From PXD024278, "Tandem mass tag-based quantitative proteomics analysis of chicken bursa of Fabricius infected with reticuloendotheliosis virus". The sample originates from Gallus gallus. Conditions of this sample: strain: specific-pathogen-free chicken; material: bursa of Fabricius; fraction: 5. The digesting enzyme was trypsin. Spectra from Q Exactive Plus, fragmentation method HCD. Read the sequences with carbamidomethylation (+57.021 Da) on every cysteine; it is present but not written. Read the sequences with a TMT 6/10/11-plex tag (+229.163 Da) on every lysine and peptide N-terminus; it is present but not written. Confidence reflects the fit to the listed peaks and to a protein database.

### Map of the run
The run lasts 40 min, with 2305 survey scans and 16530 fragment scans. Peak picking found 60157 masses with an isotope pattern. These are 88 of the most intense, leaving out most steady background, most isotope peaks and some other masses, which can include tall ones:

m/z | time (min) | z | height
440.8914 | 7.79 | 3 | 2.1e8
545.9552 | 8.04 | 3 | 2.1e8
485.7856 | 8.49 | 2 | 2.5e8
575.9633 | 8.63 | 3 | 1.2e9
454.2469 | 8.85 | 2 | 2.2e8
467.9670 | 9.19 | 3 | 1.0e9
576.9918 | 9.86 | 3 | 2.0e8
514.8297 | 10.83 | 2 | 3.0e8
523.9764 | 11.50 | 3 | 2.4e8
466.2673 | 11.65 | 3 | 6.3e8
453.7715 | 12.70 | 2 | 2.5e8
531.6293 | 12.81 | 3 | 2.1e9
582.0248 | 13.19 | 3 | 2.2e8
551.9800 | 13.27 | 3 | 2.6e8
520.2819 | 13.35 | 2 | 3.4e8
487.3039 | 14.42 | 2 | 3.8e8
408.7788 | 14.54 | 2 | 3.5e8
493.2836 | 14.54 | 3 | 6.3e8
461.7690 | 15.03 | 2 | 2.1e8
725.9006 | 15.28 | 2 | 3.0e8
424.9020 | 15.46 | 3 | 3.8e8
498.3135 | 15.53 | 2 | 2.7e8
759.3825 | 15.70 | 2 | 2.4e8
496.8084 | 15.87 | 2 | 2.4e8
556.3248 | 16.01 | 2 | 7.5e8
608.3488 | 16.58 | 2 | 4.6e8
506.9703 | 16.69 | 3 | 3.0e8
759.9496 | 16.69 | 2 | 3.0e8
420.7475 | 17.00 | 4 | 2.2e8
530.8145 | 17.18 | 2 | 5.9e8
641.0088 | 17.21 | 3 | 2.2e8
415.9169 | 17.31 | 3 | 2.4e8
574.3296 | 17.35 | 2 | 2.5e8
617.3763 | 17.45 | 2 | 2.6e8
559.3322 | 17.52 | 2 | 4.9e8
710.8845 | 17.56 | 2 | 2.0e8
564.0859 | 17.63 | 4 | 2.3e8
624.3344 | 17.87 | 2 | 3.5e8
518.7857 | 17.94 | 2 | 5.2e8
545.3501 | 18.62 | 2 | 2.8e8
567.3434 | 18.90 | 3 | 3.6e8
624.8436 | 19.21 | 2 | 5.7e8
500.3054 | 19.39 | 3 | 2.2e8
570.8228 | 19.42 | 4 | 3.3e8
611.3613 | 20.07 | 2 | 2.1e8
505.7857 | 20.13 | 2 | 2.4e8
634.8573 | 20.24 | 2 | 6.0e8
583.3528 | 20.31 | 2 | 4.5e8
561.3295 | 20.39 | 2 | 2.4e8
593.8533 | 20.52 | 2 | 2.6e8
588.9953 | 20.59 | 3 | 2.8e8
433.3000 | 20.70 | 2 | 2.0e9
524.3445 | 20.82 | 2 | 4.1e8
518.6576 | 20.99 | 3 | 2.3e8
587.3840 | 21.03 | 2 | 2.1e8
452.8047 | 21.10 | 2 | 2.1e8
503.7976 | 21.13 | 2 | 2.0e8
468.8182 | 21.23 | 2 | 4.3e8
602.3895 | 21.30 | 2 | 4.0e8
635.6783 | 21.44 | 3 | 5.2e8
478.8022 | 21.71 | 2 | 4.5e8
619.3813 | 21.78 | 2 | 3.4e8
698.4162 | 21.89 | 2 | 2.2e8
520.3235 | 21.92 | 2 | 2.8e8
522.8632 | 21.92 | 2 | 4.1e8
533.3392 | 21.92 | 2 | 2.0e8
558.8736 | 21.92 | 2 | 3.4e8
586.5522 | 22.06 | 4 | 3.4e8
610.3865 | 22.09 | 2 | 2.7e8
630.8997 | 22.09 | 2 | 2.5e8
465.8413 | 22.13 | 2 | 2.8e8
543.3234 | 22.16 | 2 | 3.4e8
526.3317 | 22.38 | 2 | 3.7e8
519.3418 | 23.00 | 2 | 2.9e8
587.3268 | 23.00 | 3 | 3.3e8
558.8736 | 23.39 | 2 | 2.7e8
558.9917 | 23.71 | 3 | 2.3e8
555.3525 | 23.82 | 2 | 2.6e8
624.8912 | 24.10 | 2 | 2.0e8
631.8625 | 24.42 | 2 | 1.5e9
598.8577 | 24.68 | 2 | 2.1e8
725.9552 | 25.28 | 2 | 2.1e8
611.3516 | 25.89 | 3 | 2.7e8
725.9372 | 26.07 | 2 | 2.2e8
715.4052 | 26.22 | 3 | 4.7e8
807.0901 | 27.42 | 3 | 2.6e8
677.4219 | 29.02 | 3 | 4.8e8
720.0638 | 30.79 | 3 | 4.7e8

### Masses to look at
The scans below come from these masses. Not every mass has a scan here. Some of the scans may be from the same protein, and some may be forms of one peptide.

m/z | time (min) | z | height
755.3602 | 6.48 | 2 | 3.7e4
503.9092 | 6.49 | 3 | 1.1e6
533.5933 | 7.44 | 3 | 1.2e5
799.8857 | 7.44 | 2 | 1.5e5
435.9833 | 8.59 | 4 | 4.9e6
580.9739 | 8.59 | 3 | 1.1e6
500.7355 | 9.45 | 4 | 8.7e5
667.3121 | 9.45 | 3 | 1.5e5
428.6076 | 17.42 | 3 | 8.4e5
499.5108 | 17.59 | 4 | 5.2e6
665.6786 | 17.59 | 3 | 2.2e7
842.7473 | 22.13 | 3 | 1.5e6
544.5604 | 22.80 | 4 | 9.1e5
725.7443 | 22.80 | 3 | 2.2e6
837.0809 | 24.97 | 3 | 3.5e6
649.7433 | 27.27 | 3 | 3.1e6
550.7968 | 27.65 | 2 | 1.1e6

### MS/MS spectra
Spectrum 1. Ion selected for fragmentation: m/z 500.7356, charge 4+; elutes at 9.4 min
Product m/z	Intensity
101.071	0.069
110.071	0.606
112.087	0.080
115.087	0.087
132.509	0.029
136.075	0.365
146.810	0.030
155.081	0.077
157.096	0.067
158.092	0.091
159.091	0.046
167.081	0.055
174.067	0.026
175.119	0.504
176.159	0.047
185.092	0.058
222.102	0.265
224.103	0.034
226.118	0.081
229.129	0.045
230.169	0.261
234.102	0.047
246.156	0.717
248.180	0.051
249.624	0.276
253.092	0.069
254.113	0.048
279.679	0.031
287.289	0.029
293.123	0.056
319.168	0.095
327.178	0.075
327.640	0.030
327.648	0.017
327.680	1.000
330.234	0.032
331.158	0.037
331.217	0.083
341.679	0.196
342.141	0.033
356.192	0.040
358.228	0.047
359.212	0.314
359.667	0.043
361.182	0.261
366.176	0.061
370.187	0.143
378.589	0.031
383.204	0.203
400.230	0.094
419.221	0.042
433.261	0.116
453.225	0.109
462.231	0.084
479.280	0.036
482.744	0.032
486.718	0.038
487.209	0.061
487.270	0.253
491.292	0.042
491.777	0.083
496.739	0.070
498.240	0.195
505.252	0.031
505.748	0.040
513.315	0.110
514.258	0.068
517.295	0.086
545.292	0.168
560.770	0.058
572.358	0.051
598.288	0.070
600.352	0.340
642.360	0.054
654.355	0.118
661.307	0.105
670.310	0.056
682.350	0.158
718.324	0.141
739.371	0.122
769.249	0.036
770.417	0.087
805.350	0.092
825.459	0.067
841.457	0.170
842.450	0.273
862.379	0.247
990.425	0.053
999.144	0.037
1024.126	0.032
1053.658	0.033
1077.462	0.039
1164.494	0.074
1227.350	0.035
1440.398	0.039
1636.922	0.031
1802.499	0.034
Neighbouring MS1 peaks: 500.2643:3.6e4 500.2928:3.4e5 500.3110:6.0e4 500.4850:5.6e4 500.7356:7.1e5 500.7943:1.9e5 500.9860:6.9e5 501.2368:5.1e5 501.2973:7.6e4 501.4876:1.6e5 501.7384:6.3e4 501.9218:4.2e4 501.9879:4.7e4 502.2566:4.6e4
Ranked matches:
1. EWHGPSSQGSGYHDAR (prob. 99%)
Protein: SAFB-like transcription modulator (SLTM, A0A8V0ZSL6)
Assigned peaks: 101.071 = imm(Q) | 110.071 = imm(H) | 112.087 = imm(R-NH3) | 136.075 = imm(Y) | 155.081 = int GP | 157.096 = int PS-CO | 158.092 = y1-NH3 | 159.091 = imm(W) | 167.081 = int PS-H2O | 175.119 = y1 | 185.092 = int PS | 229.129 = y2-NH3 | 230.169 = cleaved tag | 246.156 = y2 | 249.624 = y4^2 | 253.092 = int HD | 331.158 = y5^2 | 331.217 = a1 | 341.679 = b3^2 | 359.212 = b1 | 359.667 = y6^2 | 361.182 = y3 | 370.187 = b4^2 | 453.225 = b6-H2O^2 | 462.231 = b6^2 | 486.718 = y9-H2O^2 | 487.209 = y9-NH3^2 | 496.739 = b7-H2O^2 | 498.240 = y4 | 505.748 = b7^2 | 517.295 = a2 | 545.292 = b2 | 560.770 = b8-H2O^2 | 598.288 = b9^2 | 654.355 = a3 | 661.307 = y5 | 670.310 = b11^2 | 682.350 = b3 | 718.324 = y6 | 739.371 = b4 | 805.350 = y7 | 862.379 = y8 | 1077.462 = y10 | 1164.494 = y11

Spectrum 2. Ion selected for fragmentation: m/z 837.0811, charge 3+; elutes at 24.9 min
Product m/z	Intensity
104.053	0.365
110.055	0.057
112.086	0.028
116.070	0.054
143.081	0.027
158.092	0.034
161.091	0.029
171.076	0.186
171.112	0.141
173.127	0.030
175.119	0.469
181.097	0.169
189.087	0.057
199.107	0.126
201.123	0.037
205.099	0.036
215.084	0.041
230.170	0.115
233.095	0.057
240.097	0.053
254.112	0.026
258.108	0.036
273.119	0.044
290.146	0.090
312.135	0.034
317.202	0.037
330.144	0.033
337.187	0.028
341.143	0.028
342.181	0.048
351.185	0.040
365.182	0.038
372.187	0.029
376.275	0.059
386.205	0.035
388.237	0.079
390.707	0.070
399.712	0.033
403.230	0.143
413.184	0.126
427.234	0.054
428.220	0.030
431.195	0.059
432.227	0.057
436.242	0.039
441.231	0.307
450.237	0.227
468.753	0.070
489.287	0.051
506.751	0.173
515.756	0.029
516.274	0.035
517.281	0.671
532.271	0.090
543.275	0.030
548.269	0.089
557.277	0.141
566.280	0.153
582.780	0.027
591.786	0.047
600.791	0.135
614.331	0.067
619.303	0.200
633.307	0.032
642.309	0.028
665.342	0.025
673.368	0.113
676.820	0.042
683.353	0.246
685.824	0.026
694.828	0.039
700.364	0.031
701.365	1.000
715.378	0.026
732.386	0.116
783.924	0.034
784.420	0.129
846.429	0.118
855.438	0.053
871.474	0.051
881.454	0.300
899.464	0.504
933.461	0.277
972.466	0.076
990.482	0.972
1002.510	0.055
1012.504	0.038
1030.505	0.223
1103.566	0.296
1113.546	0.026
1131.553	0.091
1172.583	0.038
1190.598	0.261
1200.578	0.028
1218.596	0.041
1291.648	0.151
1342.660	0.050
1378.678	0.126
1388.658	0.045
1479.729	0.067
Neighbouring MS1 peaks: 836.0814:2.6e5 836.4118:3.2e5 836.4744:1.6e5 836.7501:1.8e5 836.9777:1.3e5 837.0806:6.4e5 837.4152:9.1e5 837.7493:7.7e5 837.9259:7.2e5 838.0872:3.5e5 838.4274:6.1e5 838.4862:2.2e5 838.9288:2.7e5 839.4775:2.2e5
Ranked matches:
1. SAEPSPTMTSTSLGSNLSELDR (prob. 99%)
Protein: Paxillin (PXN, P49024)
Assigned peaks: 104.053 = imm(M) | 112.086 = imm(R-NH3) | 158.092 = y1-NH3 | 161.091 = int TS-CO | 171.076 = int TS-H2O | 171.112 = int LG | 173.127 = int SL-CO | 175.119 = y1 | 181.097 = int PT-H2O | 189.087 = int TS | 199.107 = int PT | 201.123 = int SL | 205.099 = int TM-CO | 215.084 = int TM-H2O | 230.170 = cleaved tag | 233.095 = int TM | 273.119 = y2-NH3 | 290.146 = y2 | 317.202 = b1 | 372.187 = int LGSN | 386.205 = y3-NH3 | 388.237 = b2 | 403.230 = y3 | 431.195 = int PTMT | 489.287 = a3 | 517.281 = b3 | 532.271 = y4 | 614.331 = b4 | 619.303 = y5 | 673.368 = a5 | 683.353 = b5-H2O | 701.365 = b5 | 732.386 = y6 | 846.429 = y7 | 871.474 = a7 | 881.454 = b7-H2O | 899.464 = b7 | 933.461 = y8 | 972.466 = y9-H2O | 990.482 = y9 | 1002.510 = a8 | 1012.504 = b8-H2O | 1030.505 = b8 | 1103.566 = y10 | 1113.546 = b9-H2O | 1131.553 = b9 | 1172.583 = y11-H2O | 1190.598 = y11 | 1200.578 = b10-H2O | 1291.648 = y12 | 1378.678 = y13 | 1388.658 = b12-H2O | 1479.729 = y14

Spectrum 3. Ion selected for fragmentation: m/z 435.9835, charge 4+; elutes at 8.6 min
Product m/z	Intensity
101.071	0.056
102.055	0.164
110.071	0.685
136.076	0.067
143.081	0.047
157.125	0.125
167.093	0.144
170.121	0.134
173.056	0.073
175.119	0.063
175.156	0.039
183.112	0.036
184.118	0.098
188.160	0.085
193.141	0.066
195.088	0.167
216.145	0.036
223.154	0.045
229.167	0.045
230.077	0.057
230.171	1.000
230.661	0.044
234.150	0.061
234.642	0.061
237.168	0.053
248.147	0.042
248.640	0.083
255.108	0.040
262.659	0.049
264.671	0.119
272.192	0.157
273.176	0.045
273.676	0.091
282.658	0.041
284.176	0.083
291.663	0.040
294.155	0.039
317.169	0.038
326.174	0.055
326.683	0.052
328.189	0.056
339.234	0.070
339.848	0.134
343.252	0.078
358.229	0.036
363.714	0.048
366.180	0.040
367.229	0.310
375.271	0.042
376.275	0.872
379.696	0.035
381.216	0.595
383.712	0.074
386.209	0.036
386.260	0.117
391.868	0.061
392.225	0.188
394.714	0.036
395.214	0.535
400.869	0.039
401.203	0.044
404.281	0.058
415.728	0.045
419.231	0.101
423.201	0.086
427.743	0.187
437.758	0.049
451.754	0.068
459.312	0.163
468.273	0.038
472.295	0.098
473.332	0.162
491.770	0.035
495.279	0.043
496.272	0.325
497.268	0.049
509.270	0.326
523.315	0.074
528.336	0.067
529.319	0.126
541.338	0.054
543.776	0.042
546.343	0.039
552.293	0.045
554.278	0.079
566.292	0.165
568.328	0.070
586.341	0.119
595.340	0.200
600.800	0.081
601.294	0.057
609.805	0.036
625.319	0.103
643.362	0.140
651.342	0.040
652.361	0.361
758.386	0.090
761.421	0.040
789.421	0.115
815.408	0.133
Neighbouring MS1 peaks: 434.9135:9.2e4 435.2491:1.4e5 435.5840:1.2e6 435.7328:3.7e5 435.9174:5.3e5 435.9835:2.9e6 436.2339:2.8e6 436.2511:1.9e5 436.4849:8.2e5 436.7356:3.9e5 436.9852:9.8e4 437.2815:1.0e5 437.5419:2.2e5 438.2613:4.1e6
Ranked matches:
1. HEVGHIDNSM[+15.9949]K (prob. 99%)
Protein: Endoplasmic reticulum-Golgi intermediate compartment protein (ERGIC1, A0A8V0Y0C2)
Assigned peaks: 102.055 = imm(E) | 110.071 = imm(H) | 184.118 = b1^2 | 230.171 = cleaved tag | 248.640 = b2^2 | 294.155 = int VGH | 326.683 = b4^2 | 339.234 = a1 | 339.848 = b7^3 | 366.180 = int HID | 367.229 = b1 | 376.275 = y1 | 386.209 = b5-H2O^2 | 395.214 = b5^2 | 423.201 = int EVGH | 451.754 = b6^2 | 459.312 = y2-CH4SO | 468.273 = a2 | 496.272 = b2 | 509.270 = b7^2 | 523.315 = y2 | 546.343 = y3-CH4SO | 566.292 = b8^2 | 595.340 = b3 | 600.800 = b9-H2O^2 | 601.294 = b9-NH3^2 | 609.805 = b9^2 | 652.361 = b4 | 761.421 = a5 | 789.421 = b5

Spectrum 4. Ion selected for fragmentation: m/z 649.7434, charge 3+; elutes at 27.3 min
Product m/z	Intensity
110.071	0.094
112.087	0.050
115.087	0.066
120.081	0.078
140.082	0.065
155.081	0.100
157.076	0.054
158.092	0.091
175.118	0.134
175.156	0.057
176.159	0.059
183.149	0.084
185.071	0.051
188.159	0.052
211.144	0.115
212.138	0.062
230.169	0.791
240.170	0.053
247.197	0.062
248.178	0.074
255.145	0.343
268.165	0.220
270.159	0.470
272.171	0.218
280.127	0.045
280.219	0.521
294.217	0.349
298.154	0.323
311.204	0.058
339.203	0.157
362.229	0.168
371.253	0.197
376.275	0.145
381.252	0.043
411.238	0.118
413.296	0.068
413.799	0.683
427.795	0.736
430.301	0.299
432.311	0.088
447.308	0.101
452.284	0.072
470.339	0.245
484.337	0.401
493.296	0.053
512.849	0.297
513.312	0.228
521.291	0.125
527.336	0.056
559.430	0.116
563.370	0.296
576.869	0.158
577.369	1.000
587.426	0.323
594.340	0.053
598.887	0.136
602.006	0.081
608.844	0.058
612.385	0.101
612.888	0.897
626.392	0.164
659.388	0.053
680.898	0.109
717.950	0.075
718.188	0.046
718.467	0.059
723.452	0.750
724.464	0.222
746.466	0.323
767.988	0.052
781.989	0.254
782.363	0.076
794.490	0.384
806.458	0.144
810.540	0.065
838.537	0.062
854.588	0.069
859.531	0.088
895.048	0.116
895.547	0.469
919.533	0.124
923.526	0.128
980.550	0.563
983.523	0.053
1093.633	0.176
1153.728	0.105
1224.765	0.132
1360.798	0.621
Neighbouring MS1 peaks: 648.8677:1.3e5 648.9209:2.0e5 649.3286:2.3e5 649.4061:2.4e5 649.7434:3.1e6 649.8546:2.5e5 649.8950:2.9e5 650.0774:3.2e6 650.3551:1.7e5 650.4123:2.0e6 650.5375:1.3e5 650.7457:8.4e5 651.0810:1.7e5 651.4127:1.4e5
Ranked matches:
1. KPGLLGEAPLGALPR (prob. 99%)
Protein: Ribonucleoprotein, PTB binding 1 (LOC107050992, A0A8V0XCX2)
Assigned peaks: 112.087 = imm(R-NH3) | 155.081 = int PG | 158.092 = y1-NH3 | 175.118 = y1 | 183.149 = int PL-CO | 211.144 = int PL | 230.169 = cleaved tag | 255.145 = y2-NH3 | 268.165 = int PGL | 272.171 = y2 | 294.217 = b1^2 | 339.203 = int APLG | 362.229 = y7^2 | 371.253 = b3^2 | 427.795 = b4^2 | 452.284 = int PLGAL | 484.337 = b5^2 | 512.849 = b6^2 | 513.312 = y5 | 559.430 = a1 | 577.369 = b7^2 | 587.426 = b1 | 612.888 = b8^2 | 626.392 = y6 | 680.898 = y14^2 | 717.950 = b10^2 | 723.452 = y7 | 746.466 = b11^2 | 781.989 = b12^2 | 794.490 = y8 | 854.588 = b4 | 923.526 = y9 | 980.550 = y10 | 1093.633 = y11 | 1153.728 = b7 | 1224.765 = b8 | 1360.798 = y14

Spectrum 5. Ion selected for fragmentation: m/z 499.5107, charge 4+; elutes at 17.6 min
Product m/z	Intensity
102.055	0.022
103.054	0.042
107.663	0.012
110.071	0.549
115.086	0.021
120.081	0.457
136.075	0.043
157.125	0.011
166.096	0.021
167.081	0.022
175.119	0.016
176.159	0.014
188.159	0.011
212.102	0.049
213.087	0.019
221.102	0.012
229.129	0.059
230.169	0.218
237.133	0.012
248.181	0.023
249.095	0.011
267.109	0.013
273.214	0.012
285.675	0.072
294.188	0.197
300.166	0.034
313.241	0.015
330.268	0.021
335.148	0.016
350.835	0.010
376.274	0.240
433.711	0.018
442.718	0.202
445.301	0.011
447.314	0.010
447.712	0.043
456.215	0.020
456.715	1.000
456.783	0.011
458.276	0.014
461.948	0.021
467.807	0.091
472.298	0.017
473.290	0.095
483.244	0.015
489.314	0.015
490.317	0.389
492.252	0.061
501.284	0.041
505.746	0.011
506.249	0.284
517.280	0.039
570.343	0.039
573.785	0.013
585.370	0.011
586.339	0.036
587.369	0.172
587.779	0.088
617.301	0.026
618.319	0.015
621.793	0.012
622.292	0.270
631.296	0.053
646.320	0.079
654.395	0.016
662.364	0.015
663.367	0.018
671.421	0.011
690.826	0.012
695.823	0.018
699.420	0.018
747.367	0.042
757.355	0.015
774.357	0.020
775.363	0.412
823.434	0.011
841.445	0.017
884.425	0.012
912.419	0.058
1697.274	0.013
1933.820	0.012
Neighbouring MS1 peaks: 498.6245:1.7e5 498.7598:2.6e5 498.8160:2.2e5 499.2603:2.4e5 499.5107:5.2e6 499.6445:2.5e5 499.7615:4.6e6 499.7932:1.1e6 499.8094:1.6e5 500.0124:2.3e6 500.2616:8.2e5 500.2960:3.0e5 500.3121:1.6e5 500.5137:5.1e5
Ranked matches:
1. ASEEEHVYSFPNK (prob. 99%)
Protein: Paxillin (PXN, P49024)
Assigned peaks: 102.055 = imm(E) | 110.071 = imm(H) | 120.081 = imm(F) | 136.075 = imm(Y) | 212.102 = int PN | 230.169 = cleaved tag | 237.133 = int HV | 249.095 = int EH-H2O | 267.109 = int EH | 273.214 = a1 | 285.675 = y3-NH3^2 | 294.188 = y3^2 | 376.274 = y1 | 447.712 = b6-H2O^2 | 456.715 = b6^2 | 473.290 = y2-NH3 | 490.317 = y2 | 506.249 = b7^2 | 517.280 = b3 | 570.343 = y3-NH3 | 587.369 = y3 | 587.779 = b8^2 | 622.292 = b9-H2O^2 | 631.296 = b9^2 | 646.320 = b4 | 695.823 = b10-H2O^2 | 747.367 = a5 | 757.355 = b5-H2O | 775.363 = b5 | 884.425 = a6 | 912.419 = b6

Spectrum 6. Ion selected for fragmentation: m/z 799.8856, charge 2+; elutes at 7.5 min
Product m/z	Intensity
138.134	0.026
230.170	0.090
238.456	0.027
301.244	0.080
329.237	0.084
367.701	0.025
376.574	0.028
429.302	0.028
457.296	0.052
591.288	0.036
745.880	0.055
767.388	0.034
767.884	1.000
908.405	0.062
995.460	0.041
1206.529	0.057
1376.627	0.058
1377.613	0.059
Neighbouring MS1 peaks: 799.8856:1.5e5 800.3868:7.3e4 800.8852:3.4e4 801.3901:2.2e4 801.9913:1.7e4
Ranked matches:
1. VQM[+15.9949]SSTESQNSR (prob. 90%)
Protein: TATA element modulatory factor 1 (TMF1, A0A8V0ZBG5)
Assigned peaks: 230.170 = cleaved tag | 301.244 = a1 | 329.237 = b1 | 429.302 = a2 | 457.296 = b2 | 591.288 = y5 | 767.884 = parent-CH4SO^2 | 908.405 = y8 | 1206.529 = b9-NH3

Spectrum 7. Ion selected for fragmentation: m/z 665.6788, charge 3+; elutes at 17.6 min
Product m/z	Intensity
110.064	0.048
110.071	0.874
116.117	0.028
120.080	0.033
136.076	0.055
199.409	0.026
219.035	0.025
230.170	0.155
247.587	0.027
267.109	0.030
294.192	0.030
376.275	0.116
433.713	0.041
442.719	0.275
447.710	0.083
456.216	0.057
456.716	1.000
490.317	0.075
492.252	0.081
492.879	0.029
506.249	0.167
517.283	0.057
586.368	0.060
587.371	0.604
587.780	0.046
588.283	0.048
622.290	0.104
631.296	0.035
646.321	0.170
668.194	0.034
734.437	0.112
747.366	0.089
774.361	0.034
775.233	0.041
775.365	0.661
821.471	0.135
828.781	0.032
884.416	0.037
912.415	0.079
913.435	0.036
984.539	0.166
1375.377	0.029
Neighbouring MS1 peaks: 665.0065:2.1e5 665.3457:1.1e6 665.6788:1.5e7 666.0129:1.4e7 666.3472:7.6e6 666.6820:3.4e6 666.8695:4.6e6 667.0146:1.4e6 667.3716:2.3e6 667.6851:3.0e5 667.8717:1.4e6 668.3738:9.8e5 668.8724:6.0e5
Same neutral mass as scan 5, at another charge and at about the same time. Recurring here: that scan's b6^2, b7^2, b8^2, b9^2, y1, y2, y3 and y3^2.
Ranked matches:
1. ASEEEHVYSFPNK (prob. 99%)
Protein: Paxillin (PXN, P49024)
Assigned peaks: 110.071 = imm(H) | 120.080 = imm(F) | 136.076 = imm(Y) | 230.170 = cleaved tag | 267.109 = int EH | 294.192 = y3^2 | 376.275 = y1 | 447.710 = b6-H2O^2 | 456.716 = b6^2 | 490.317 = y2 | 506.249 = b7^2 | 517.283 = b3 | 587.371 = y3 | 587.780 = b8^2 | 588.283 = b8^2+i | 622.290 = b9-H2O^2 | 631.296 = b9^2 | 646.321 = b4 | 734.437 = y4 | 747.366 = a5 | 775.365 = b5 | 821.471 = y5 | 912.415 = b6 | 984.539 = y6

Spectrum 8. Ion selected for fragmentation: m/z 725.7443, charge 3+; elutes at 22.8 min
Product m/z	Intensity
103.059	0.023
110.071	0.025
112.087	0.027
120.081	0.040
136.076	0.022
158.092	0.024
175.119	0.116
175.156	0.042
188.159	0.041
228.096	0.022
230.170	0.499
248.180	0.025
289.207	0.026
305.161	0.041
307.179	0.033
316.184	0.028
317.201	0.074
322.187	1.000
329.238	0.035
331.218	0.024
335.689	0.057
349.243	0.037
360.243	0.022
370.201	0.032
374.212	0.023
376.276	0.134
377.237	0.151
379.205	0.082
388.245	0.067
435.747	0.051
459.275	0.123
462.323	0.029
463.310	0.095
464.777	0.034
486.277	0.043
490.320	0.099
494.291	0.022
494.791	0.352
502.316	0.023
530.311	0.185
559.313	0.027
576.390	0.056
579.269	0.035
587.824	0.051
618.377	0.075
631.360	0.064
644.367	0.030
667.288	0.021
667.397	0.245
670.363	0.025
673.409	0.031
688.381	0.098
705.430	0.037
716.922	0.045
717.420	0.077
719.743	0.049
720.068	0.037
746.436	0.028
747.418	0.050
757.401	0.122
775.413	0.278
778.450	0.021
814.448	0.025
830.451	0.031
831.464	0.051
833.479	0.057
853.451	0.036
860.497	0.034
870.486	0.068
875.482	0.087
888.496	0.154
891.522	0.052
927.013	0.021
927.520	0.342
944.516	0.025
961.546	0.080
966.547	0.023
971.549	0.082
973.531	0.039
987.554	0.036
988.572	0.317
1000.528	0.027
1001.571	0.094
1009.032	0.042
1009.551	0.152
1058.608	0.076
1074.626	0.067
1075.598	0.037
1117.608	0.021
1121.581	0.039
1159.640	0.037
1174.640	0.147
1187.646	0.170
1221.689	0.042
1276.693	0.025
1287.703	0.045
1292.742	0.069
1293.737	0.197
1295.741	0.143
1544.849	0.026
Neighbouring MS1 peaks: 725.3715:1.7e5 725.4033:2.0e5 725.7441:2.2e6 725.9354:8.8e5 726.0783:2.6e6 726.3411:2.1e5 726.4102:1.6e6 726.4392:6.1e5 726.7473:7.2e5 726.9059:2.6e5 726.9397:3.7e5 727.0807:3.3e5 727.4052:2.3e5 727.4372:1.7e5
Ranked matches:
1. SAAATGSLLGEPPKDFR (prob. 99%)
Protein: Ribonucleoprotein, PTB binding 1 (LOC107050992, A0A8V0XCX2)
Assigned peaks: 112.087 = imm(R-NH3) | 120.081 = imm(F) | 158.092 = y1-NH3 | 175.119 = y1 | 230.170 = cleaved tag | 289.207 = a1 | 305.161 = y2-NH3 | 317.201 = b1 | 322.187 = y2 | 360.243 = a2 | 459.275 = b3 | 486.277 = y6-NH3^2 | 494.791 = y6^2 | 502.316 = a4 | 530.311 = b4 | 559.313 = y7^2 | 587.824 = y8^2 | 631.360 = b5 | 644.367 = y9^2 | 667.397 = int PPKD | 688.381 = b6 | 719.743 = parent-H2O^3 | 720.068 = parent-NH3^3 | 747.418 = a7 | 757.401 = b7-H2O | 775.413 = b7 | 814.448 = y13-H2O^2 | 860.497 = a8 | 870.486 = b8-H2O | 888.496 = b8 | 891.522 = y5 | 927.520 = b15^2 | 971.549 = y6-NH3 | 988.572 = y6 | 1001.571 = b9 | 1058.608 = b10 | 1117.608 = y7 | 1174.640 = y8 | 1187.646 = b11 | 1544.849 = y12

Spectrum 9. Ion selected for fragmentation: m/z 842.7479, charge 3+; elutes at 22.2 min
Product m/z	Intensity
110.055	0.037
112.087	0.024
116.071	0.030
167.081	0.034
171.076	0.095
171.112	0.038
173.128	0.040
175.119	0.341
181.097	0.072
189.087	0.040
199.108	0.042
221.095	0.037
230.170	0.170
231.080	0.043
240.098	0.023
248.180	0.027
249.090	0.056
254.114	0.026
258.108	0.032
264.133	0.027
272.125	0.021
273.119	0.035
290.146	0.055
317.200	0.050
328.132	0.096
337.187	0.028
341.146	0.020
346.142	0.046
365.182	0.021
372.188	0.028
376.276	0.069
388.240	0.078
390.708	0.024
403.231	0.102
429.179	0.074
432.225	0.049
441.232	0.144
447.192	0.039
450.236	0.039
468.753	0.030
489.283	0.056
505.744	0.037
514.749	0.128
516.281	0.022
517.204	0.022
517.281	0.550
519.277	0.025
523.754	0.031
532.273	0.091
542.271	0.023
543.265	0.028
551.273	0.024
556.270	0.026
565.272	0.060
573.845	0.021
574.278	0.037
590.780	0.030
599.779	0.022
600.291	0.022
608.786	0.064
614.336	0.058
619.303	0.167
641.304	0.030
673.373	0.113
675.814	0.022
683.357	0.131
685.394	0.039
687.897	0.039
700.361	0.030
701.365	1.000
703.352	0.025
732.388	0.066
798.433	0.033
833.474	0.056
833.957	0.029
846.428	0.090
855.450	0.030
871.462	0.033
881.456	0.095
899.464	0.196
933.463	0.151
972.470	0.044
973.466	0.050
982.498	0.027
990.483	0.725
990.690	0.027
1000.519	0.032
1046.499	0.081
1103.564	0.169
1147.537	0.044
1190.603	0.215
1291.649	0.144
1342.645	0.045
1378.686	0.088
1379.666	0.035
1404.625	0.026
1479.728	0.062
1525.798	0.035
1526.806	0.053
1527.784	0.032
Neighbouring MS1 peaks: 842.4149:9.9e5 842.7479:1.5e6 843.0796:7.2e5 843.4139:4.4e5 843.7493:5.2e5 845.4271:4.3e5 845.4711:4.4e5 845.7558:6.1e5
Ranked matches:
1. SAEPSPTM[+15.9949]TSTSLGSNLSELDR as its M+1 isotope (prob. 99%)
Protein: Paxillin (PXN, P49024)
Assigned peaks: 112.087 = imm(R-NH3) | 171.076 = int TS-H2O | 171.112 = int LG | 175.119 = y1 | 181.097 = int PT-H2O | 189.087 = int TS | 199.108 = int PT | 221.095 = int TM[+15.9949]-CO | 230.170 = cleaved tag | 231.080 = int TM[+15.9949]-H2O | 249.090 = int TM[+15.9949] | 273.119 = y2-NH3 | 290.146 = y2 | 317.200 = b1 | 328.132 = int PTM[+15.9949]-H2O | 346.142 = int PTM[+15.9949] | 372.188 = int LGSN | 388.240 = b2 | 403.231 = y3 | 447.192 = int PTM[+15.9949]T | 489.283 = a3 | 517.281 = b3 | 532.273 = y4 | 614.336 = b4 | 619.303 = y5 | 673.373 = a5 | 683.357 = b5-H2O | 701.365 = b5 | 732.388 = y6 | 846.428 = y7 | 881.456 = b7-H2O | 899.464 = b7 | 933.463 = y8 | 972.470 = y9-H2O | 973.466 = y9-NH3 | 982.498 = b8-CH4SO | 990.483 = y9 | 1046.499 = b8 | 1103.564 = y10 | 1147.537 = b9 | 1190.603 = y11 | 1291.649 = y12 | 1378.686 = y13 | 1479.728 = y14

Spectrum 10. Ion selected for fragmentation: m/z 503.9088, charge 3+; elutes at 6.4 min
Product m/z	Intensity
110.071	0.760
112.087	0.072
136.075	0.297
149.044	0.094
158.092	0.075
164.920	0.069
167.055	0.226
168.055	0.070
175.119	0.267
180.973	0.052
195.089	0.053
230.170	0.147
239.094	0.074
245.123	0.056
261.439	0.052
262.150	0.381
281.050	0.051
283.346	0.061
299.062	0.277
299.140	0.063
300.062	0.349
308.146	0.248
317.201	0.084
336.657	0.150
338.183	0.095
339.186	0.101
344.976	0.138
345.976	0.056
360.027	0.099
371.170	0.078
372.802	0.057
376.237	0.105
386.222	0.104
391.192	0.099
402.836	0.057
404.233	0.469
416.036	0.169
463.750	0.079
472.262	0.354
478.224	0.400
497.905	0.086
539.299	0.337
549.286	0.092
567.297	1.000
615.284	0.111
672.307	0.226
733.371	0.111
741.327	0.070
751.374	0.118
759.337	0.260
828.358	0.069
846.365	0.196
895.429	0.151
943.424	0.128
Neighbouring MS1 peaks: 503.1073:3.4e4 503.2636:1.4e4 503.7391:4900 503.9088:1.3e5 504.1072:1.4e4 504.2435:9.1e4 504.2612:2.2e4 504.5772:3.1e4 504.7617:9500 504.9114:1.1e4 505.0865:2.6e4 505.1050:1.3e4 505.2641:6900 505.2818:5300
Ranked matches:
1. SSYPSSGHSESR (prob. 99%)
Protein: HMG-box containing 4 (HMGXB4, A0A8V0YTE7)
Assigned peaks: 110.071 = imm(H) | 112.087 = imm(R-NH3) | 136.075 = imm(Y) | 158.092 = y1-NH3 | 175.119 = y1 | 195.089 = int GH | 230.170 = cleaved tag | 245.123 = y2-NH3 | 262.150 = y2 | 299.140 = y5-H2O^2 | 308.146 = y5^2 | 317.201 = b1 | 336.657 = y6^2 | 371.170 = y7-H2O^2 | 376.237 = a2 | 386.222 = b2-H2O | 391.192 = y3 | 404.233 = b2 | 478.224 = y4 | 497.905 = parent-H2O^3 | 539.299 = a3 | 549.286 = b3-H2O | 567.297 = b3 | 615.284 = y5 | 672.307 = y6 | 733.371 = b5-H2O | 741.327 = y7-H2O | 751.374 = b5 | 759.337 = y7 | 828.358 = y8-H2O | 846.365 = y8 | 895.429 = b7 | 943.424 = y9

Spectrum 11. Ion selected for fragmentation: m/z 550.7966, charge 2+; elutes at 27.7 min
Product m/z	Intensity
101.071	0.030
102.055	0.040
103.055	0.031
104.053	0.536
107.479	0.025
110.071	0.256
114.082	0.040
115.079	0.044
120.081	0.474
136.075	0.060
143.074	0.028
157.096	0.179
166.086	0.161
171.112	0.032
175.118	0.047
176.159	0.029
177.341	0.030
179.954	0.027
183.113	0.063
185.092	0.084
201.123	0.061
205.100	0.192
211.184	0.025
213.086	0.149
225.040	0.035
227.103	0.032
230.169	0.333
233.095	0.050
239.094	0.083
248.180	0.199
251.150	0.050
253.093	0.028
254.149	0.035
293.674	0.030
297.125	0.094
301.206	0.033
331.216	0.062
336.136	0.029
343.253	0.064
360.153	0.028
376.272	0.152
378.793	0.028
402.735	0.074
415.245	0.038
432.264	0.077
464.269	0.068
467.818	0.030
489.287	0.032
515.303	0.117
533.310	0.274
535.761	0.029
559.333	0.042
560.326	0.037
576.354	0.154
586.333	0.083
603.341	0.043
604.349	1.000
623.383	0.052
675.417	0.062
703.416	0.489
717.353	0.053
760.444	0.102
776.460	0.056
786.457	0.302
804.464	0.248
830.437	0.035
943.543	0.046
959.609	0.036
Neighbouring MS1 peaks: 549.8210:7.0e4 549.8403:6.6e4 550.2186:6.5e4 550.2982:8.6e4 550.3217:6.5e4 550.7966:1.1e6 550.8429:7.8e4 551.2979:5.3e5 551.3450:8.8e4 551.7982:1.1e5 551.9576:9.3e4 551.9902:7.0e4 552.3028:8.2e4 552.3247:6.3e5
Ranked matches:
1. TTTAVTMF (prob. 99%)
Protein: N-fatty-acyl-amino acid synthase/hydrolase PM20D1 (PM20D1, Q5ZL18)
Assigned peaks: 104.053 = imm(M) | 120.081 = imm(F) | 166.086 = y1 | 171.112 = int AV | 183.113 = int VT-H2O | 201.123 = int VT | 205.100 = int TM-CO | 230.169 = cleaved tag | 233.095 = int TM | 297.125 = y2 | 331.216 = b1 | 432.264 = b2 | 515.303 = b3-H2O | 533.310 = b3 | 576.354 = a4 | 586.333 = b4-H2O | 604.349 = b4 | 675.417 = a5 | 703.416 = b5 | 786.457 = b6-H2O | 804.464 = b6

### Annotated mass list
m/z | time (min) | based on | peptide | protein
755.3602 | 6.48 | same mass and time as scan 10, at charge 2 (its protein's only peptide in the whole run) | SSYPSSGHSESR | HMGXB4 (rests on one peptide)
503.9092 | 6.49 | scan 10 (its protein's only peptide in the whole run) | SSYPSSGHSESR | HMGXB4 (rests on one peptide)
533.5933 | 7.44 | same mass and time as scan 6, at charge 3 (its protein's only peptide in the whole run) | VQM[+15.9949]SSTESQNSR | TMF1 (rests on one peptide)
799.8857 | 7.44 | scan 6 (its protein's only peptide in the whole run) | VQM[+15.9949]SSTESQNSR | TMF1 (rests on one peptide)
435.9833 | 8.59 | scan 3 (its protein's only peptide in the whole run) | HEVGHIDNSM[+15.9949]K | ERGIC1 (rests on one peptide)
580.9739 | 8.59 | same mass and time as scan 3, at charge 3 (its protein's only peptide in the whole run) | HEVGHIDNSM[+15.9949]K | ERGIC1 (rests on one peptide)
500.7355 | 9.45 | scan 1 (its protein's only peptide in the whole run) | EWHGPSSQGSGYHDAR | SLTM (rests on one peptide)
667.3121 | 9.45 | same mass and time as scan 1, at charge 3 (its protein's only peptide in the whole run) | EWHGPSSQGSGYHDAR | SLTM (rests on one peptide)
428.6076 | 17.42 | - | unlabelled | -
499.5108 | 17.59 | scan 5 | ASEEEHVYSFPNK | PXN
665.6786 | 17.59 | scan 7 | ASEEEHVYSFPNK | PXN
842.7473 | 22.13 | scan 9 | SAEPSPTM[+15.9949]TSTSLGSNLSELDR as its M+1 isotope | PXN
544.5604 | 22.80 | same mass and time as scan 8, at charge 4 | SAAATGSLLGEPPKDFR | Ribonucleoprotein, PTB binding 1 (A0A8V0XCX2)
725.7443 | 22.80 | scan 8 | SAAATGSLLGEPPKDFR | Ribonucleoprotein, PTB binding 1 (A0A8V0XCX2)
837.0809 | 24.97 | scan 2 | SAEPSPTMTSTSLGSNLSELDR | PXN
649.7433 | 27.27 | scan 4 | KPGLLGEAPLGALPR | Ribonucleoprotein, PTB binding 1 (A0A8V0XCX2)
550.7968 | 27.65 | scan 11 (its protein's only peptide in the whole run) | TTTAVTMF | PM20D1 (rests on one peptide)

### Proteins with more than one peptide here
- Scans 2, 5, 7 and 9: 2 peptides of Paxillin (PXN, P49024). These scans cover residues 111-123 and 126-147 of its 559 residues.
- Scans 4 and 8: 2 peptides of Ribonucleoprotein, PTB binding 1 (LOC107050992, A0A8V0XCX2). These scans cover residues 425-439 and 494-510 of its 652 residues.